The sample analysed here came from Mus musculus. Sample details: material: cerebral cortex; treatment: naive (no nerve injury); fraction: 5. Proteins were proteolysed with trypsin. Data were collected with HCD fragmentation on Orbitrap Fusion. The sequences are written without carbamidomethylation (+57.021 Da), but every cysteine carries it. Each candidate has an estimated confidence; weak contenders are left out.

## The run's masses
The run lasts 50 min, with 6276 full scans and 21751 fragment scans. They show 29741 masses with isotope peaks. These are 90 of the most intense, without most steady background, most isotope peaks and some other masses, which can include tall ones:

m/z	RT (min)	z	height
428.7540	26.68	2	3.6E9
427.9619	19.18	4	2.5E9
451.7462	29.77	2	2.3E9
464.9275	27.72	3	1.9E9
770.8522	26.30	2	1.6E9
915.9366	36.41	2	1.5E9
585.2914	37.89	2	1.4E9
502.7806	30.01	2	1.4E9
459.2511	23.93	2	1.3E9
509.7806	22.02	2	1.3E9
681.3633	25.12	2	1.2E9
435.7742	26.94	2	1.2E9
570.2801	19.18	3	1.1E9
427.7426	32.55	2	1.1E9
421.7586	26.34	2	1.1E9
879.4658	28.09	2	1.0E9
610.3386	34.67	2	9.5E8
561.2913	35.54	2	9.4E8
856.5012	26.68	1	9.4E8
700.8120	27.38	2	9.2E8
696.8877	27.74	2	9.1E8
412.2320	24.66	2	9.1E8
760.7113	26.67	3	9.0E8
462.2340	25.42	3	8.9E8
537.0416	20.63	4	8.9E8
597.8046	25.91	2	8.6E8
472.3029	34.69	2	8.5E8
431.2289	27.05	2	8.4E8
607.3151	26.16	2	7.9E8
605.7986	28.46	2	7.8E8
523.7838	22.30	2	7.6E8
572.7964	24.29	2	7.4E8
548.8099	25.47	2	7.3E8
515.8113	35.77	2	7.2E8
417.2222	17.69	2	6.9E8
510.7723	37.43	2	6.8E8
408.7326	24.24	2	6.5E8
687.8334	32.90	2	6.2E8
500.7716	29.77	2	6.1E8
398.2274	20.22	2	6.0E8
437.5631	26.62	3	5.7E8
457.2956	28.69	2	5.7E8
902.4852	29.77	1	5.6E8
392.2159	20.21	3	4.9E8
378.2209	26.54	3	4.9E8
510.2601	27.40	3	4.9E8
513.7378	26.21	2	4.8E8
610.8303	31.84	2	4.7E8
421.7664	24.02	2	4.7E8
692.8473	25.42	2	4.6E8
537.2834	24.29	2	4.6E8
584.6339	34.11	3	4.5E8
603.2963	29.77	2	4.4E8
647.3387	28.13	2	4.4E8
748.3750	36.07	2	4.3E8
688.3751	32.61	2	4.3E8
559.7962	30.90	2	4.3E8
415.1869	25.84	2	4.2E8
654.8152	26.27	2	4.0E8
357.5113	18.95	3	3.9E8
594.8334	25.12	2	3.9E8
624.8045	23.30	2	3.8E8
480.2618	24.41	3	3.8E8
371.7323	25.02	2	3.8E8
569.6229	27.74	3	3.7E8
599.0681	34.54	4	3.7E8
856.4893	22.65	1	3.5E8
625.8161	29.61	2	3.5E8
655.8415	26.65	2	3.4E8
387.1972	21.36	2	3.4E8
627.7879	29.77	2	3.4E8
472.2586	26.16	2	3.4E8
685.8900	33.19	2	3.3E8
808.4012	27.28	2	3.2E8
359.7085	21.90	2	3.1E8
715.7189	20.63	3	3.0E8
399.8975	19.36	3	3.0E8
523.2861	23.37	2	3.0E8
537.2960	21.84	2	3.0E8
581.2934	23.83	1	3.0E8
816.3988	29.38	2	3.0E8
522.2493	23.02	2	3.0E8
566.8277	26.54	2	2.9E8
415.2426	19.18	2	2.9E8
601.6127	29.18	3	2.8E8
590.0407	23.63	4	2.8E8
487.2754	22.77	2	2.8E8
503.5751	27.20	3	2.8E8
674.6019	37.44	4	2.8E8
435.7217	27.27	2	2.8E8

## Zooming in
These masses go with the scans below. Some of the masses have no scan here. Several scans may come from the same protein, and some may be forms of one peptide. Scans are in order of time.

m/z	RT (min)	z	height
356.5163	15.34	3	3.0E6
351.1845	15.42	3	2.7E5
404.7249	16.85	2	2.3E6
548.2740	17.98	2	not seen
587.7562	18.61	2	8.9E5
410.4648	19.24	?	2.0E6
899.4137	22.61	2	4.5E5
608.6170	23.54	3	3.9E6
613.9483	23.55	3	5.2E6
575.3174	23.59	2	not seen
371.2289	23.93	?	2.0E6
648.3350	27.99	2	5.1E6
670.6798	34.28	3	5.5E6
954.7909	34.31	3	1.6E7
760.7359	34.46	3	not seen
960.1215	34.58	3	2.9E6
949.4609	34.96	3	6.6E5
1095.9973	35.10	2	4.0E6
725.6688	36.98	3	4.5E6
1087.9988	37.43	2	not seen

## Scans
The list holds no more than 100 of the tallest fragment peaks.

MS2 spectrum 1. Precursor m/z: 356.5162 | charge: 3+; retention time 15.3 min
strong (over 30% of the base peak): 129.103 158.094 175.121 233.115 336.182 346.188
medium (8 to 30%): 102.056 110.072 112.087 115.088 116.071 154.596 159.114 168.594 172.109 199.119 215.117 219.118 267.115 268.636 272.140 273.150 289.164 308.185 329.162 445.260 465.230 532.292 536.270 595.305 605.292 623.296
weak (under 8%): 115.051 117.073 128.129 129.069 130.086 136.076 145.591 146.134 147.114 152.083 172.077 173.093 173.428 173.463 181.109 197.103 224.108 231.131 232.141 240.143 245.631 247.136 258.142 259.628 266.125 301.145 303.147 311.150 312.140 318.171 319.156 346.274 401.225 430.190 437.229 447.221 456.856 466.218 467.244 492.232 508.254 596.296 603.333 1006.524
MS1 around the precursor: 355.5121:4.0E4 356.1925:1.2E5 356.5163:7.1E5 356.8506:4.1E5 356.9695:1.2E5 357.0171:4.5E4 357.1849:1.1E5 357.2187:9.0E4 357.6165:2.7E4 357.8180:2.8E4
Top hit: (ac)-RHEASVGGGR
Assignment confidence: strong
Annotation: 346.188 y4, 336.182 b2, 233.115 b3 2+, 175.121 y1, 158.094 y1-NH3, 102.056 E immonium, 329.162 y4-NH3, 465.230 b3, 595.305 a5, 215.117 y2-NH3, 445.260 y5, 532.292 y6, 110.072 H immonium, 289.164 y3, 112.087 R-NH3 immonium, 268.636 b4 2+, 272.140 y3-NH3, 168.594 b2 2+, 605.292 b5-H2O, 623.296 b5, 308.185 a2, 199.119 b1, 267.115 HE internal, 536.270 b4, 318.171 b2-H2O, 437.229 a3, 232.141 y2, 303.147 b5-H2O 2+, 603.333 y7, 259.628 b4-H2O 2+, 224.108 b3-H2O 2+, 319.156 b2-NH3, 447.221 b9 2+, 115.051 GG internal

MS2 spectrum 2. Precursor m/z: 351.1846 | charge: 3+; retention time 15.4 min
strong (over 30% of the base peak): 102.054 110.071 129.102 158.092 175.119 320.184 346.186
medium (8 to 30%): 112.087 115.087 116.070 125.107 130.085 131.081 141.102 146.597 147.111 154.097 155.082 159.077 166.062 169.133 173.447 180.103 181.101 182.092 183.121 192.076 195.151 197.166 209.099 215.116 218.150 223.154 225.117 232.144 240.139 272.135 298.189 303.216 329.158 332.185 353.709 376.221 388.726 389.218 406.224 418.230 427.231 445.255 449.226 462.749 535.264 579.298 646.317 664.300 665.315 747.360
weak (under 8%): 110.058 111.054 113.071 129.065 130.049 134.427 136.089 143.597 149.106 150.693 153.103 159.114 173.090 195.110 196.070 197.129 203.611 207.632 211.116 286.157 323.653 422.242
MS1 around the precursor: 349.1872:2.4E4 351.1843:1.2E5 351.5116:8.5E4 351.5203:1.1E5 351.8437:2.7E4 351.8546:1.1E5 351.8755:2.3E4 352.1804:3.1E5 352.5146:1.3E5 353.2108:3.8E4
Against scan 1, this peptide measures about 15.99 Da lighter. The peaks in common include scan 1's y1, y2, y4 and y5. Moved by the same mass, divided by the ion's charge: that scan's b1 to 183.121, b2 to 320.184, b3 to 449.226, b3 2+ to 225.117.
Top hit: (+26)-RHEASVGGGR
Assignment confidence: moderate
Annotation: 175.119 y1, 110.071 H immonium, 102.054 E immonium, 346.186 y4, 158.092 y1-NH3, 320.184 b2, 112.087 R-NH3 immonium, 225.117 b3 2+, 215.116 y2-NH3, 183.121 b1, 449.226 b3, 329.158 y4-NH3, 445.255 y5, 232.144 y2, 272.135 y3-NH3

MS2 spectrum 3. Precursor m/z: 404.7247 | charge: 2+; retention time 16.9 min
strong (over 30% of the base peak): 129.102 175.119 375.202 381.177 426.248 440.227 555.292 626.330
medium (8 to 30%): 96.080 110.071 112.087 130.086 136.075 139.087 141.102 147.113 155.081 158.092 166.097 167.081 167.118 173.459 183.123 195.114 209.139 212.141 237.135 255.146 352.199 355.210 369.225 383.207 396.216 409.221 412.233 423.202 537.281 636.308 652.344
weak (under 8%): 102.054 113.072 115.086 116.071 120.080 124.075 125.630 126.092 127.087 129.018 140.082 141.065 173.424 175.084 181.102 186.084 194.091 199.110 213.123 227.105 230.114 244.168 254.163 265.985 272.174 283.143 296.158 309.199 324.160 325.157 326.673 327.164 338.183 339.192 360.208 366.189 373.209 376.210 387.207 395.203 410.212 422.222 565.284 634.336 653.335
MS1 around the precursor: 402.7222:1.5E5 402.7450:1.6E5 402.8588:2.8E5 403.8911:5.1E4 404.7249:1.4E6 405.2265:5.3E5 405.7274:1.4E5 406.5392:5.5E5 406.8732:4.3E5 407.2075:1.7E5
Top hit: (+26)-RAEGPPR
Assignment confidence: strong
Annotation: 440.227 b4, 426.248 y4, 175.119 y1, 626.330 y6, 555.292 y5, 381.177 EGPP internal, 383.207 b3, 255.146 y2-NH3, 167.118 PP-CO internal, 112.087 R-NH3 immonium, 183.123 b1, 396.216 precursor-NH3 2+, 369.225 y3, 352.199 y3-NH3, 537.281 b5, 158.092 y1-NH3, 355.210 a3, 237.135 b2-NH3, 423.202 b4-NH3, 409.221 y4-NH3, 155.081 GP internal, 412.233 a4, 195.114 PP internal, 102.054 E immonium, 272.174 y2, 634.336 b6, 422.222 b4-H2O, 254.163 b2, 127.087 GP-CO internal

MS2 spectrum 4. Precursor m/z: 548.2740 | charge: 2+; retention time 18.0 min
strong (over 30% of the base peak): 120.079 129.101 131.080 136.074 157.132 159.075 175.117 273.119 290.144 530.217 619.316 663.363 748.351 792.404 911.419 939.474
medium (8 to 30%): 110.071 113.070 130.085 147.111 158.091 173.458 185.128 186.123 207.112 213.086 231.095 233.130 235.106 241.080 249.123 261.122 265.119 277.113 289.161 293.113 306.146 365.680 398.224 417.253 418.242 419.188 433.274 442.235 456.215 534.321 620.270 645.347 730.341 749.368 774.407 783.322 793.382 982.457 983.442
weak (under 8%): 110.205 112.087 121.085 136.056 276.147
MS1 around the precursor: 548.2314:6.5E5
Top hit: LAYESDNRK
Assignment confidence: very strong
Annotation: 136.074 Y immonium, 129.101 y1-H2O, 619.316 y5, 748.351 y6, 911.419 y7, 157.132 a2, 185.128 b2, 417.253 y3, 147.111 y1, 982.457 y8, 456.215 y7 2+, 365.680 y6-H2O 2+, 730.341 y6-H2O, 130.085 y1-NH3, 112.087 R-NH3 immonium

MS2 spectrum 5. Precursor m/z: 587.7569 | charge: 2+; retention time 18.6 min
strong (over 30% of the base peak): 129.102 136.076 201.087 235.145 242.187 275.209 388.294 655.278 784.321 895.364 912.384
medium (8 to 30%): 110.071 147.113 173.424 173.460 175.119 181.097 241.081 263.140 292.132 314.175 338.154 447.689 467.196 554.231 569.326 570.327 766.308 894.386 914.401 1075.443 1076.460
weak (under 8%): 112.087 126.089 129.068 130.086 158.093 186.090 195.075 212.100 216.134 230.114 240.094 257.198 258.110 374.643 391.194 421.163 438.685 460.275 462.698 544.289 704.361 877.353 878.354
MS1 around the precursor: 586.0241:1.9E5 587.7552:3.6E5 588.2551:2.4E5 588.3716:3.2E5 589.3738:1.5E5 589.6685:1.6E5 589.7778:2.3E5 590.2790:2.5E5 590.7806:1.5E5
Top hit: VYQETSEM(diox)R
Assignment confidence: strong
Annotation: 136.076 Y immonium, 235.145 a2, 784.321 y6, 912.384 y7, 655.278 y5, 895.364 y7-NH3, 554.231 y4, 447.689 y7-H2O 2+, 338.154 y2, 175.119 y1, 292.132 YQ internal, 894.386 y7-H2O, 766.308 y6-H2O, 1075.443 y8, 263.140 b2, 467.196 y3, 258.110 QE internal, 230.114 QE-CO internal, 391.194 b3, 158.093 y1-NH3, 112.087 R-NH3 immonium

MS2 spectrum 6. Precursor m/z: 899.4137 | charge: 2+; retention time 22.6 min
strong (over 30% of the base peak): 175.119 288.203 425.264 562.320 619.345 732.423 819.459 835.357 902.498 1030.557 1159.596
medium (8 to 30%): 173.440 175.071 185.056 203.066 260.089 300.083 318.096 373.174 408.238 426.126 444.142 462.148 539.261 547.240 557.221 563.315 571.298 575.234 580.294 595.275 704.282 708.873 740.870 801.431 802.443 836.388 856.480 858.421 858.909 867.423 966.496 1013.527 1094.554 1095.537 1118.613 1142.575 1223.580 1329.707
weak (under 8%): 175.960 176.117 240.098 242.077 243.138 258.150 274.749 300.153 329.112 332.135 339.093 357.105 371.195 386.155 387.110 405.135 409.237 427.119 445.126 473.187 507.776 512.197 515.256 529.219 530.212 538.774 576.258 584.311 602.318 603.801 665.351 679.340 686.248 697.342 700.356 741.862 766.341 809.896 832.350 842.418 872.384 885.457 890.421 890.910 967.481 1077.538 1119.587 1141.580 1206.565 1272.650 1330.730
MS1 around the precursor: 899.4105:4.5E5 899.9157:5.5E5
Top hit: DSDSGLEQM(ox)SIGHHIR
Assignment confidence: very strong
Annotation: 619.345 y5, 819.459 y7, 1030.557 y9-CH4SO, 1159.596 y10-CH4SO, 425.264 y3, 902.498 y8-CH4SO, 175.119 y1, 288.203 y2, 562.320 y4, 732.423 y6, 444.142 b5-H2O, 462.148 b5, 966.496 y8, 575.234 b6, 1223.580 y10, 1094.554 y9, 300.083 b3-H2O, 203.066 b2, 1329.707 y12-CH4SO, 557.221 b6-H2O, 547.240 a6, 708.873 y13-CH4SO 2+, 539.261 y9-NH3 2+, 185.056 b2-H2O, 408.238 y3-NH3, 802.443 y7-NH3, 373.174 DSGL internal, 260.089 DSG internal, 740.870 y13 2+, 704.282 b7, 175.071 a2, 318.096 b3, 602.318 y5-NH3, 242.077 DSG-H2O internal, 1077.538 y9-NH3, 1206.565 y10-NH3, 387.110 b4-H2O, 890.910 precursor-NH3 2+, 890.421 precursor-H2O 2+, 697.342 y12 2+, 538.774 y9-H2O 2+, 371.195 LEQ internal

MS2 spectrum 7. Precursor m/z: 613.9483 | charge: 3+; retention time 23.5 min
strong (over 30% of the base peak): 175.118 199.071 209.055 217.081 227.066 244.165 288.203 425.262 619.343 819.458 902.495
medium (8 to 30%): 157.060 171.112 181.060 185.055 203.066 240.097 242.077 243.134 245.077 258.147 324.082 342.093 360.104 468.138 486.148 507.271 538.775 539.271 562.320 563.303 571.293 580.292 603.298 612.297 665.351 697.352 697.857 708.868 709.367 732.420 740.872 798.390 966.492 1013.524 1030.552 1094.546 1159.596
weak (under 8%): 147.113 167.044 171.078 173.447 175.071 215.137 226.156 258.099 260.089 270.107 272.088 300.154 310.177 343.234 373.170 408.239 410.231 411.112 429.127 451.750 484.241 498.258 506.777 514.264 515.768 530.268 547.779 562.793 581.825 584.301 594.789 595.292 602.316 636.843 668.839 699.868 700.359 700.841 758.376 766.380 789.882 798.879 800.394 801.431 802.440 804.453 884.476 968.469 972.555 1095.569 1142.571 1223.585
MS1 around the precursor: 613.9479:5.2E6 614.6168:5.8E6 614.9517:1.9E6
Against scan 6, this peptide measures about 42.01 Da heavier. Recurring here: that scan's y5, y6, y7, y8, y9, y10, y12 2+ and y13 2+. Shifted by that mass: scan 6's b2 to 245.077, b3 to 360.104.
Top hit: (ac)-DSDSGLEQM(ox)SIGHHIR
Assignment confidence: strong
Annotation: 619.343 y5, 819.458 y7, 227.066 b2-H2O, 425.262 y3, 902.495 y8-CH4SO, 175.118 y1, 217.081 a2, 288.203 y2, 562.320 y4, 732.420 y6, 342.093 b3-H2O, 360.104 b3, 539.271 y9-NH3 2+, 1030.552 y9-CH4SO, 245.077 b2, 242.077 DSG-H2O internal, 966.492 y8, 1159.596 y10-CH4SO, 603.298 y10-H2O 2+, 538.775 y9-H2O 2+, 612.297 y10 2+, 709.367 y13-CH4SO 2+ isotope, 708.868 y13-CH4SO 2+, 665.351 y12-CH4SO 2+, 1094.546 y9, 697.857 y12 2+ isotope, 740.872 y13 2+, 697.352 y12 2+, 203.066 SD internal, 486.148 b5-H2O, 185.055 SD-H2O internal, 171.112 GL internal, 798.390 y14 2+, 243.134 LE internal, 1223.585 y10, 802.440 y7-NH3, 410.231 y7 2+, 668.839 y11 2+, 429.127 b4-H2O, 547.779 y9 2+, 175.071 SD-CO internal, 766.380 y14-CH4SO 2+, 408.239 y3-NH3, 373.170 DSGL internal, 300.154 GLE internal, 260.089 DSG internal, 789.882 y14-NH3 2+, 602.316 y5-NH3, 215.137 LE-CO internal, 310.177 y5 2+, 636.843 y11-CH4SO 2+

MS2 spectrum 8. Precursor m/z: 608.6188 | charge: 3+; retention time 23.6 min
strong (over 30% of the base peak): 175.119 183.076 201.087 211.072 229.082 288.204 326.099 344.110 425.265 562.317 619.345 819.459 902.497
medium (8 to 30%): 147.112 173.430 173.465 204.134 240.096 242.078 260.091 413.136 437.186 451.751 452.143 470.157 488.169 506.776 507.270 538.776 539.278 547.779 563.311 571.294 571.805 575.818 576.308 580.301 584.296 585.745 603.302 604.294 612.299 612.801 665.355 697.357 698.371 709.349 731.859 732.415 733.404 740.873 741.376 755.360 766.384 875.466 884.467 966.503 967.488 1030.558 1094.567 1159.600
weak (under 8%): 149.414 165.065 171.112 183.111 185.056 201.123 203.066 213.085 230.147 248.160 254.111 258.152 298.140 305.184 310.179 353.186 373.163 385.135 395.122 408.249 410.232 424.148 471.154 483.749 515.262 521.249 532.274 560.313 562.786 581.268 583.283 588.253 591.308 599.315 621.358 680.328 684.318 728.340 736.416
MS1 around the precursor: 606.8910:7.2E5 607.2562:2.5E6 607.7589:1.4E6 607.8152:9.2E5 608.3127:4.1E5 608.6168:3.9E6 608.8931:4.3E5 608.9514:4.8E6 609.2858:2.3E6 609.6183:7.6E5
Against scan 6, this peptide measures about 26.02 Da heavier. The peaks in common include that scan's y4, y5, y6, y7, y8, y9, y12 2+ and y13 2+. Shifted by that mass: that scan's b2 to 229.082, b3 to 344.110, b5 to 488.169.
Top hit: (+26)-DSDSGLEQM(ox)SIGHHIR
Assignment confidence: strong
Annotation: 201.087 a2, 619.345 y5, 175.119 y1, 288.204 y2, 819.459 y7, 229.082 b2, 425.265 y3, 211.072 b2-H2O, 326.099 b3-H2O, 902.497 y8-CH4SO, 344.110 b3, 562.317 y4, 732.415 y6, 470.157 b5-H2O, 1030.558 y9-CH4SO, 413.136 b4-H2O, 603.302 y10-H2O 2+, 612.801 y10 2+ isotope, 1094.567 y9, 612.299 y10 2+, 741.376 y13 2+ isotope, 740.873 y13 2+, 966.503 y8, 697.357 y12 2+, 580.301 y10-CH4SO 2+, 451.751 y8-CH4SO 2+, 731.859 y13-H2O 2+, 1159.600 y10-CH4SO, 665.355 y12-CH4SO 2+, 488.169 b5, 538.776 y9-H2O 2+, 547.779 y9 2+, 171.112 GL internal, 203.066 SD internal, 310.179 y5 2+, 185.056 SD-H2O internal, 483.749 y8 2+, 410.232 y7 2+, 201.123 SI internal

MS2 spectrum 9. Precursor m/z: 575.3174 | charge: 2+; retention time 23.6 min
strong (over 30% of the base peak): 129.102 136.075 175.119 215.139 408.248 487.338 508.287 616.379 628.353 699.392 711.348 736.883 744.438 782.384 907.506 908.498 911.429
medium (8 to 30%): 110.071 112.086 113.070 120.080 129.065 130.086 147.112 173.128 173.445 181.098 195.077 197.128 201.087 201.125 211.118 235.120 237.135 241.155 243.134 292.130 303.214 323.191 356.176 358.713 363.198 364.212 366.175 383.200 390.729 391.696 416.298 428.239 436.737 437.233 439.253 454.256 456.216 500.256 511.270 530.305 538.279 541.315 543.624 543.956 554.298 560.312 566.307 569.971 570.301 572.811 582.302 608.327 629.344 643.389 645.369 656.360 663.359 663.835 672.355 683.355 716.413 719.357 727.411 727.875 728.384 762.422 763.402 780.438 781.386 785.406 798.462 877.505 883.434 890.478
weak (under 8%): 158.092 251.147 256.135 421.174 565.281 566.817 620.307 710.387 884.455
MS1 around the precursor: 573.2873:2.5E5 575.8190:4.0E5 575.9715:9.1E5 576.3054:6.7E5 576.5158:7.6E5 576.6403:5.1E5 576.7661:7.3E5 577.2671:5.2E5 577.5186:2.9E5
Top hit: EIYQEALKR
Assignment confidence: very strong
Annotation: 136.075 Y immonium, 215.139 a2, 175.119 y1, 907.506 y7, 616.379 y5, 744.438 y6, 487.338 y4, 454.256 y7 2+, 727.411 y6-NH3, 243.134 b2, 364.212 y6-NH3 2+, 566.307 precursor-H2O 2+, 112.086 R-NH3 immonium, 890.478 y7-NH3, 416.298 y3, 303.214 y2, 158.092 y1-NH3, 421.174 YQE internal

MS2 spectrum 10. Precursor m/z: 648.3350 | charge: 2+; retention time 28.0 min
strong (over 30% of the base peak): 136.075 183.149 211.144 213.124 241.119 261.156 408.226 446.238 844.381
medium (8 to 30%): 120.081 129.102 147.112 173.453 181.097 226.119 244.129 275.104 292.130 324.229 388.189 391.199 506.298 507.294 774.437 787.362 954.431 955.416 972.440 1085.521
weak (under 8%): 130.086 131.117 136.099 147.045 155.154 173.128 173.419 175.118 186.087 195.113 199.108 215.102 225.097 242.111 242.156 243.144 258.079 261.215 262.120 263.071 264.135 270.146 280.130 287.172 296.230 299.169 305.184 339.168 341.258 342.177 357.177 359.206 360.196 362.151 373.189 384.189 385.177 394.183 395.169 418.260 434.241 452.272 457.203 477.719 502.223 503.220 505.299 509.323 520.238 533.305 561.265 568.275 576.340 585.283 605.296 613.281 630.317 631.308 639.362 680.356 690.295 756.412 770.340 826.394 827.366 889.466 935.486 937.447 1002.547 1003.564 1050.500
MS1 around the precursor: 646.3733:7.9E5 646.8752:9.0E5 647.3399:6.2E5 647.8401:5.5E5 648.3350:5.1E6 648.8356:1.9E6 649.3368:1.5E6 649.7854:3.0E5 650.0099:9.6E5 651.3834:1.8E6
Top hit: (+26)-LAIQGPEDSPSR
Assignment confidence: strong
Annotation: 211.144 b2, 844.381 y8, 183.149 a2, 446.238 y4, 972.440 y9, 787.362 y7, 955.416 y9-NH3, 1085.521 y10, 324.229 b3, 954.431 y9-H2O, 359.206 y3, 561.265 y5, 342.177 y3-NH3, 175.118 y1, 477.719 y9-H2O 2+, 394.183 y7 2+, 385.177 y7-H2O 2+, 296.230 a3, 690.295 y6, 827.366 y8-NH3, 770.340 y7-NH3

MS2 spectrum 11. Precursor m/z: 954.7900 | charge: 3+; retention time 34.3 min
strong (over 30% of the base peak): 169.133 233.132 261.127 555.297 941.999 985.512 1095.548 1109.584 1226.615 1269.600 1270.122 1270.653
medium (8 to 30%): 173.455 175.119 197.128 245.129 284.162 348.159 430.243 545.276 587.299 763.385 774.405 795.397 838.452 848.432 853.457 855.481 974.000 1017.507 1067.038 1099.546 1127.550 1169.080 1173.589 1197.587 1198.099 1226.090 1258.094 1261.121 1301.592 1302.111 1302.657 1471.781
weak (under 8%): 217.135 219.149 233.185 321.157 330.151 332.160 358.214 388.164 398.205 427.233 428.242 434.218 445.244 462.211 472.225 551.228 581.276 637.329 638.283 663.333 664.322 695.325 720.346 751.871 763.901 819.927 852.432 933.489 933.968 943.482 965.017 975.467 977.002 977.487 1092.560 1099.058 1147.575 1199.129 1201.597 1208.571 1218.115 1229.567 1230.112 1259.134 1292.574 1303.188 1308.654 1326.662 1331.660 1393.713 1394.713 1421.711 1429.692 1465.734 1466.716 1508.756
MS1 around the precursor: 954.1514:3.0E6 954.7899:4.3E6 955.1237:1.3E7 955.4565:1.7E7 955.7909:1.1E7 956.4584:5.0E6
Top hit: M(ox)LSGGFGYSPFLSITDGNM(ox)PATRPASR
Assignment confidence: very strong
Annotation: 233.132 a2, 261.127 b2, 555.297 y11-CH4SO 2+, 941.999 y18-CH4SO 2+, 1109.584 y11-CH4SO, 1095.548 y21-CH4SO 2+, 985.512 y19-CH4SO 2+, 197.128 b2-CH4SO, 430.243 y4, 587.299 y11 2+, 1127.550 y21 2+, 1017.507 y19 2+, 1173.589 y11, 1067.038 y20-CH4SO 2+, 974.000 y18 2+, 348.159 b3, 763.385 y15-CH4SO 2+, 284.162 b3-CH4SO, 838.452 y8-NH3, 175.119 y1, 795.397 y15 2+, 855.481 y8, 1099.546 y10-NH3, 545.276 b6-CH4SO, 1258.094 y24 2+, 445.244 SPFL internal, 428.242 y8 2+, 332.160 SPF internal, 663.333 y13-CH4SO 2+, 398.205 b5-CH4SO, 751.871 y14 2+, 1292.574 b25-NH3 2+, 695.325 y13 2+, 330.151 b3-H2O, 1208.571 b23-NH3 2+, 1099.058 y20 2+, 358.214 PFL internal

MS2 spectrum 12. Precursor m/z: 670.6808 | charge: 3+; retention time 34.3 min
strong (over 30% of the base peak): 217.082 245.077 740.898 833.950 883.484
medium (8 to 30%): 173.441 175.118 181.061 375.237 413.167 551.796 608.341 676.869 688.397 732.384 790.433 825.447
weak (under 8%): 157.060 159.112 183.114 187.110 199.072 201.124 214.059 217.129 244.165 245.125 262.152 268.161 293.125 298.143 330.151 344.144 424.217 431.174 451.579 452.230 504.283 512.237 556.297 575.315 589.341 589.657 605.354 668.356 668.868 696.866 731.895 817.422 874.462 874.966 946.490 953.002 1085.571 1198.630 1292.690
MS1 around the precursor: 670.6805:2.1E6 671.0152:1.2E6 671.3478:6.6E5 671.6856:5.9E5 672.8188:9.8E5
Top hit: DEVSVQHIREELAELSR
Assignment confidence: very strong
Annotation: 833.950 y14 2+, 245.077 b2, 217.082 a2, 883.484 y15 2+, 740.898 y12 2+, 790.433 y13 2+, 676.869 y11 2+, 608.341 y10 2+, 732.384 y12-NH3 2+, 175.118 y1, 413.167 b4-H2O, 551.796 y9 2+, 375.237 y3, 688.397 y6, 668.356 y11-NH3 2+, 575.315 y5, 159.112 VS-CO internal, 874.966 y15-NH3 2+, 946.490 y8, 344.144 b3, 556.297 y14 3+, 187.110 VS internal, 201.124 LS internal, 245.125 y2-NH3, 1198.630 y10-NH3, 431.174 b4, 731.895 y12-H2O 2+, 1085.571 y9-NH3, 512.237 b5-H2O, 504.283 y4, 183.114 LS-H2O internal, 262.152 y2

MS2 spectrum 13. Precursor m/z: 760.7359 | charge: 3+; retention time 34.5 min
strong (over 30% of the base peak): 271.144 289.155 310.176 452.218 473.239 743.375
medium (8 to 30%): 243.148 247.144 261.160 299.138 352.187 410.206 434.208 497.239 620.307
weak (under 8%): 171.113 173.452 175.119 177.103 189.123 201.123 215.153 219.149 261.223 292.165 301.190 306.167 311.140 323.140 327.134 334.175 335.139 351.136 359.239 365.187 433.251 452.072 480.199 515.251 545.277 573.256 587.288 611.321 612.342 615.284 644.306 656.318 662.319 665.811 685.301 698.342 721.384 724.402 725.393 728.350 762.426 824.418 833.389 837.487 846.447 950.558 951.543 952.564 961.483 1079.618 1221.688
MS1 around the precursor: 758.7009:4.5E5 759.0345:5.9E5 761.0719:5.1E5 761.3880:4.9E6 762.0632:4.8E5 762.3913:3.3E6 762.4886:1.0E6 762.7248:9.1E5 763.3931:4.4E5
Top hit: LSIM(ox)KDEPEAAELILHDALR
Assignment confidence: strong
Annotation: 724.402 y6, 611.321 y5, 837.487 y7, 359.239 y3, 201.123 b2, 175.119 y1, 1079.618 y9, 961.483 b17 2+, 306.167 y5 2+, 1221.688 y11, 665.811 b12 2+, 846.447 y15 2+

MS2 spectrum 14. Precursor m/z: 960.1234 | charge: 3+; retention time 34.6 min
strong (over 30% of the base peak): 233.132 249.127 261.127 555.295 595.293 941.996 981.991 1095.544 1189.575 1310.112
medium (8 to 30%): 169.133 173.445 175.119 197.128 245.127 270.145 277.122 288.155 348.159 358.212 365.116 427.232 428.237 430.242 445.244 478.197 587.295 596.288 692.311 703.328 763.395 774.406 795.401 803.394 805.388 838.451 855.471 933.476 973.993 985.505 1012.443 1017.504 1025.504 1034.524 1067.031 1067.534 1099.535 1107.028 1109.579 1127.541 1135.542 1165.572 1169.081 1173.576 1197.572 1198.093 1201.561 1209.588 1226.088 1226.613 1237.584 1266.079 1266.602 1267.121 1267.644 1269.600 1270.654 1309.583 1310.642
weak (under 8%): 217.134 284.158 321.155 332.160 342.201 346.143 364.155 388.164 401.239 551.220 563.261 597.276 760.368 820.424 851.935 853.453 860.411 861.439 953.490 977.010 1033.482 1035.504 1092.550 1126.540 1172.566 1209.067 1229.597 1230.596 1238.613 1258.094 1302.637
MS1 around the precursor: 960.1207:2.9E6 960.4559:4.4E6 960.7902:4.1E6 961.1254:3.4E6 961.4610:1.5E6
Compared with scan 11, the neutral mass is about 16.00 Da heavier. Recurring here: that scan's b2, b3, y1, y4, y8 and y8 2+. Shifted by that mass, divided by the ion's charge: scan 11's y11 to 1189.575, y11 2+ to 595.293, y13 2+ to 703.328, y15 2+ to 803.394, y18 2+ to 981.991.
Top hit: M(ox)LSGGFGYSPFLSITDGNM(diox)PATRPASR
Assignment confidence: strong
Annotation: 233.132 a2, 595.293 y11 2+, 981.991 y18 2+, 1189.575 y11, 261.127 b2, 1135.542 y21 2+, 430.242 y4, 1025.504 y19 2+, 270.145 PAT internal, 933.476 y17 2+, 1266.079 y24 2+, 175.119 y1, 1209.588 b12-CH4SO, 838.451 y8-NH3, 197.128 b2-CH4SO, 803.394 y15 2+, 245.127 y2-NH3, 348.159 b3, 445.244 SPFL internal, 428.237 y8 2+, 1107.028 y20 2+, 358.212 PFL internal, 1237.584 y23 2+, 855.471 y8, 703.328 y13 2+, 1172.566 y11-NH3, 284.158 b3-CH4SO, 332.160 SPF internal, 1209.067 y22 2+, 1126.540 y21-H2O 2+

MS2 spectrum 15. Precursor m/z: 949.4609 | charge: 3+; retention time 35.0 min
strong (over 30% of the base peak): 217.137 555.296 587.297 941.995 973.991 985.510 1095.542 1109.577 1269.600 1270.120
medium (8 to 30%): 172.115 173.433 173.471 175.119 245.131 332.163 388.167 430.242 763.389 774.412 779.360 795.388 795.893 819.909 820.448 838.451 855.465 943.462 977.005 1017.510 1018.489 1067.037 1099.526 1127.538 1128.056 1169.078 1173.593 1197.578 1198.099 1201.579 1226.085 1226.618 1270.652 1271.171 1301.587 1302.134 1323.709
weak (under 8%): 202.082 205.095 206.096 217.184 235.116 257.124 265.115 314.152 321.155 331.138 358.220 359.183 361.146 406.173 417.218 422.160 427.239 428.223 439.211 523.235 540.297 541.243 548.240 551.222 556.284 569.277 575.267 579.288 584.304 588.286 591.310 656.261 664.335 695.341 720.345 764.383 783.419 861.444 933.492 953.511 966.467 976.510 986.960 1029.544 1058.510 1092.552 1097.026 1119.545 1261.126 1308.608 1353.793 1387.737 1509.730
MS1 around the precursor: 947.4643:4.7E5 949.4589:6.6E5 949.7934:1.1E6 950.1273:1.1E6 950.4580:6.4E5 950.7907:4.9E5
Against scan 11, this peptide measures about 15.99 Da lighter. Recurring here: that scan's y8, y11, y11 2+, y13 2+, y15 2+, y18 2+, y19 2+ and y21 2+. Shifted by that mass: scan 11's b3 to 332.163.
Top hit: MLSGGFGYSPFLSITDGNM(ox)PATRPASR
Assignment confidence: strong
Annotation: 217.137 a2, 941.995 y18-CH4SO 2+, 555.296 y11-CH4SO 2+, 985.510 y19-CH4SO 2+, 1095.542 y21-CH4SO 2+, 1109.577 y11-CH4SO, 973.991 y18 2+, 587.297 y11 2+, 430.242 y4, 245.131 b2, 1017.510 y19 2+, 1127.538 y21 2+, 1173.593 y11, 332.163 b3, 175.119 y1, 795.893 y15 2+ isotope, 838.451 y8-NH3, 763.389 y15-CH4SO 2+, 855.465 y8, 943.462 precursor-H2O 3+, 795.388 y15 2+, 1099.526 y10-NH3, 202.082 SGG internal, 695.341 y13 2+, 575.267 b6-H2O, 314.152 b3-H2O

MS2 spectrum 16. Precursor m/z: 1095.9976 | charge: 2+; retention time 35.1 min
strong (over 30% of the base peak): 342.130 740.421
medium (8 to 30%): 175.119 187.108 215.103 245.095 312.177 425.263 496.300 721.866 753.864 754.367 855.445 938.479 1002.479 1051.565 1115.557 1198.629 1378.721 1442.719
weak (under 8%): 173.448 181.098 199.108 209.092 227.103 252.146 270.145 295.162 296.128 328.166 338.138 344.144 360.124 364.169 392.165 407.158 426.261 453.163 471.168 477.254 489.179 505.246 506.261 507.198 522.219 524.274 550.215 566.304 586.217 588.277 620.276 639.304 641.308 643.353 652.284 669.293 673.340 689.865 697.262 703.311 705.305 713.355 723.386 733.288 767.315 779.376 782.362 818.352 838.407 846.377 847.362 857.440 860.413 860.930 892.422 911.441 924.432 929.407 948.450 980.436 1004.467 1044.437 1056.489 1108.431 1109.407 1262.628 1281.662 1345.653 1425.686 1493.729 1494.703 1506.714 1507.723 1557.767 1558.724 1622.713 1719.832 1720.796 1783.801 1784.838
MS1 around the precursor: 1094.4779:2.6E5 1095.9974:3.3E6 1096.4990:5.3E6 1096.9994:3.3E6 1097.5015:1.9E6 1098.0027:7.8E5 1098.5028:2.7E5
Top hit: DVEPEDPM(ox)FLM(ox)DPFAIHR
Assignment confidence: very strong
Annotation: 740.421 y6, 342.130 PED internal, 187.108 a2, 312.177 y2, 721.866 y12-CH4SO 2+, 175.119 y1, 855.445 y7, 1442.719 y12-CH4SO, 938.479 y8-CH4SO, 215.103 b2, 1002.479 y8, 245.095 PM(ox) internal, 754.367 y12 2+ isotope, 753.864 y12 2+, 1051.565 y9-CH4SO, 1198.629 y10-CH4SO, 425.263 y3, 1115.557 y9, 496.300 y4, 1262.628 y10, 392.165 PM(ox)F internal, 227.103 EP internal, 723.386 y6-NH3, 892.422 y15-CH4SO 2+, 586.217 PEDPM(ox) internal, 199.108 EP-CO internal, 505.246 PM(ox)FL internal, 1507.723 y12 isotope, 344.144 b3, 1506.714 y12, 209.092 EP-H2O internal, 733.288 PEDPM(ox)F internal, 360.124 DPM(ox) internal, 924.432 y15 2+, 652.284 PM(ox)FLM(ox) internal, 980.436 y16-NH3 2+, 838.407 y7-NH3, 471.168 EPED internal, 566.304 PFAIH internal

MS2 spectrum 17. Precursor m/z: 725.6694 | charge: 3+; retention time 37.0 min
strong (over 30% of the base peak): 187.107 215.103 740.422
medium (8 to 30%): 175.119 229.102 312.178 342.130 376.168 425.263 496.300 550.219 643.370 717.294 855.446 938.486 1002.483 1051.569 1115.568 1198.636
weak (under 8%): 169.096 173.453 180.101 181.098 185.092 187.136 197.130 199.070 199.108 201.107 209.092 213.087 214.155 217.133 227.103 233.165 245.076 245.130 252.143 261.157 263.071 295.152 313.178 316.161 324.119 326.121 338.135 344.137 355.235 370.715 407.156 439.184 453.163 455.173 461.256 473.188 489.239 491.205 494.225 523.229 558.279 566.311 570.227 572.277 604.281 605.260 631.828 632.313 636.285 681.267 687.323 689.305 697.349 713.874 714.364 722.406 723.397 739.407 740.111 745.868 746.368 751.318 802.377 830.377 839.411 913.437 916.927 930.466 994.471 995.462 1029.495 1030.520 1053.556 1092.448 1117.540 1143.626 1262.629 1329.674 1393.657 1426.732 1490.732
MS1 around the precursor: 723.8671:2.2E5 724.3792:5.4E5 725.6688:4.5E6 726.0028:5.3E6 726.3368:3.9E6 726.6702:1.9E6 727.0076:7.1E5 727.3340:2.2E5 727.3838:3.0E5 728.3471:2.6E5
Relative to scan 16, this peptide measures about 15.99 Da lighter. Shared peaks include that scan's y2, y3, y4, y6, y7, y8, y9 and y10. Moved by the same mass, divided by the ion's charge: scan 16's y12 to 1490.732, y12 2+ to 745.868.
Top hit: DVEPEDPMFLM(ox)DPFAIHR
Assignment confidence: very strong
Annotation: 187.107 a2, 740.422 y6, 215.103 b2, 342.130 PED internal, 855.446 y7, 376.168 PMF internal, 312.178 y2, 938.486 y8-CH4SO, 175.119 y1, 1002.483 y8, 496.300 y4, 1051.569 y9-CH4SO, 229.102 PM internal, 1115.568 y9, 717.294 PEDPMF internal, 643.370 y5, 1198.636 y10-CH4SO, 425.263 y3, 1262.629 y10, 199.108 EP-CO internal, 746.368 y12 2+ isotope, 745.868 y12 2+, 370.715 y6 2+, 570.227 PEDPM internal, 1426.732 y12-CH4SO, 209.092 EP-H2O internal, 751.318 PMFLM(ox)D internal, 227.103 EP internal, 201.107 PM-CO internal, 723.397 y6-NH3, 439.184 PEDP internal, 1490.732 y12, 687.323 y17 3+, 245.076 ED internal, 213.087 DP internal, 263.071 M(ox)D internal, 295.152 y2-NH3, 713.874 y12-CH4SO 2+, 217.133 PF-CO internal, 1329.674 y11-CH4SO, 636.285 PMFLM(ox) internal, 631.828 y10 2+, 324.119 PED-H2O internal, 245.130 PF internal, 185.092 DP-CO internal, 566.311 PFAIH internal, 697.349 y11 2+

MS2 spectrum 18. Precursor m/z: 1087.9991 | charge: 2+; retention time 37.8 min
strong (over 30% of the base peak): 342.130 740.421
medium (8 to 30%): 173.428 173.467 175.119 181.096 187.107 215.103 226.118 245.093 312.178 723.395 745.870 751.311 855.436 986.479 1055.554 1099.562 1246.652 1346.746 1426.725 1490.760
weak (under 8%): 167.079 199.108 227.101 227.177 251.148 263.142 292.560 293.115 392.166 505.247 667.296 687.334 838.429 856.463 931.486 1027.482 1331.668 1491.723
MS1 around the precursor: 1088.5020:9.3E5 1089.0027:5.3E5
Same neutral mass as scan 17, at another charge. A modification may sit on another residue here, which would move the fragments between the two sites. Shared peaks include scan 17's b2, y1, y2, y6, y7 and y12 2+.
Top hit: DVEPEDPM(ox)FLMDPFAIHR
Assignment confidence: very strong
Annotation: 740.421 y6, 342.130 PED internal, 1426.725 y12-CH4SO, 986.479 y8, 187.107 a2, 855.436 y7, 245.093 PM(ox) internal, 175.119 y1, 1099.562 y9, 1246.652 y10, 215.103 b2, 312.178 y2, 745.870 y12 2+, 723.395 y6-NH3, 751.311 PM(ox)FLMD internal, 392.166 PM(ox)F internal, 505.247 PM(ox)FL internal, 838.429 y7-NH3, 199.108 EP-CO internal, 251.148 IH internal, 227.101 EP internal

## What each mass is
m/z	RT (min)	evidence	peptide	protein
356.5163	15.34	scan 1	(ac)-RHEASVGGGR	Mlf2
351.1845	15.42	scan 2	(+26)-RHEASVGGGR (uncertain)	Mlf2, if the peptide is right
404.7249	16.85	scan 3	(+26)-RAEGPPR	Mlf2
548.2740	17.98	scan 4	LAYESDNRK	Ttc19
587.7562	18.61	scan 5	VYQETSEM(diox)R	Mlf2
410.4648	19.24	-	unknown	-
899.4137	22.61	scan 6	DSDSGLEQM(ox)SIGHHIR	Mlf2
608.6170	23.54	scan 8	(+26)-DSDSGLEQM(ox)SIGHHIR	Mlf2
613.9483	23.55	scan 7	(ac)-DSDSGLEQM(ox)SIGHHIR	Mlf2
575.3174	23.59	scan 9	EIYQEALKR	Ttc19
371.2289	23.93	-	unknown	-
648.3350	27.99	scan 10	(+26)-LAIQGPEDSPSR	Mlf2
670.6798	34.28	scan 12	DEVSVQHIREELAELSR	Ttc19
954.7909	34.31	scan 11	M(ox)LSGGFGYSPFLSITDGNM(ox)PATRPASR	Mlf2
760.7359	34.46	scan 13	LSIM(ox)KDEPEAAELILHDALR	Ttc19
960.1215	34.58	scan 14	M(ox)LSGGFGYSPFLSITDGNM(diox)PATRPASR	Mlf2
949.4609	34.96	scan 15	MLSGGFGYSPFLSITDGNM(ox)PATRPASR	Mlf2
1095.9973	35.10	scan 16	DVEPEDPM(ox)FLM(ox)DPFAIHR	Mlf2
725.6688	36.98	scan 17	DVEPEDPMFLM(ox)DPFAIHR	Mlf2
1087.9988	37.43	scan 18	DVEPEDPM(ox)FLMDPFAIHR	Mlf2

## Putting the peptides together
- Scans 1, 3, 5, 6, 7, 8, 10, 11, 14, 15, 16, 17 and 18: 7 peptides of Myeloid leukemia factor 2 (Mlf2, Q99KX1). These scans cover residues 7-24, 30-56, 119-127, 142-157 and 212-240 of its 247 residues. Scan 2 may belong here too.
- Scans 4, 9, 12 and 13: 4 peptides of Tetratricopeptide repeat protein 19, mitochondrial (Ttc19, Q8CC21). These scans cover residues 96-124, 329-337 and 343-359 of its 365 residues.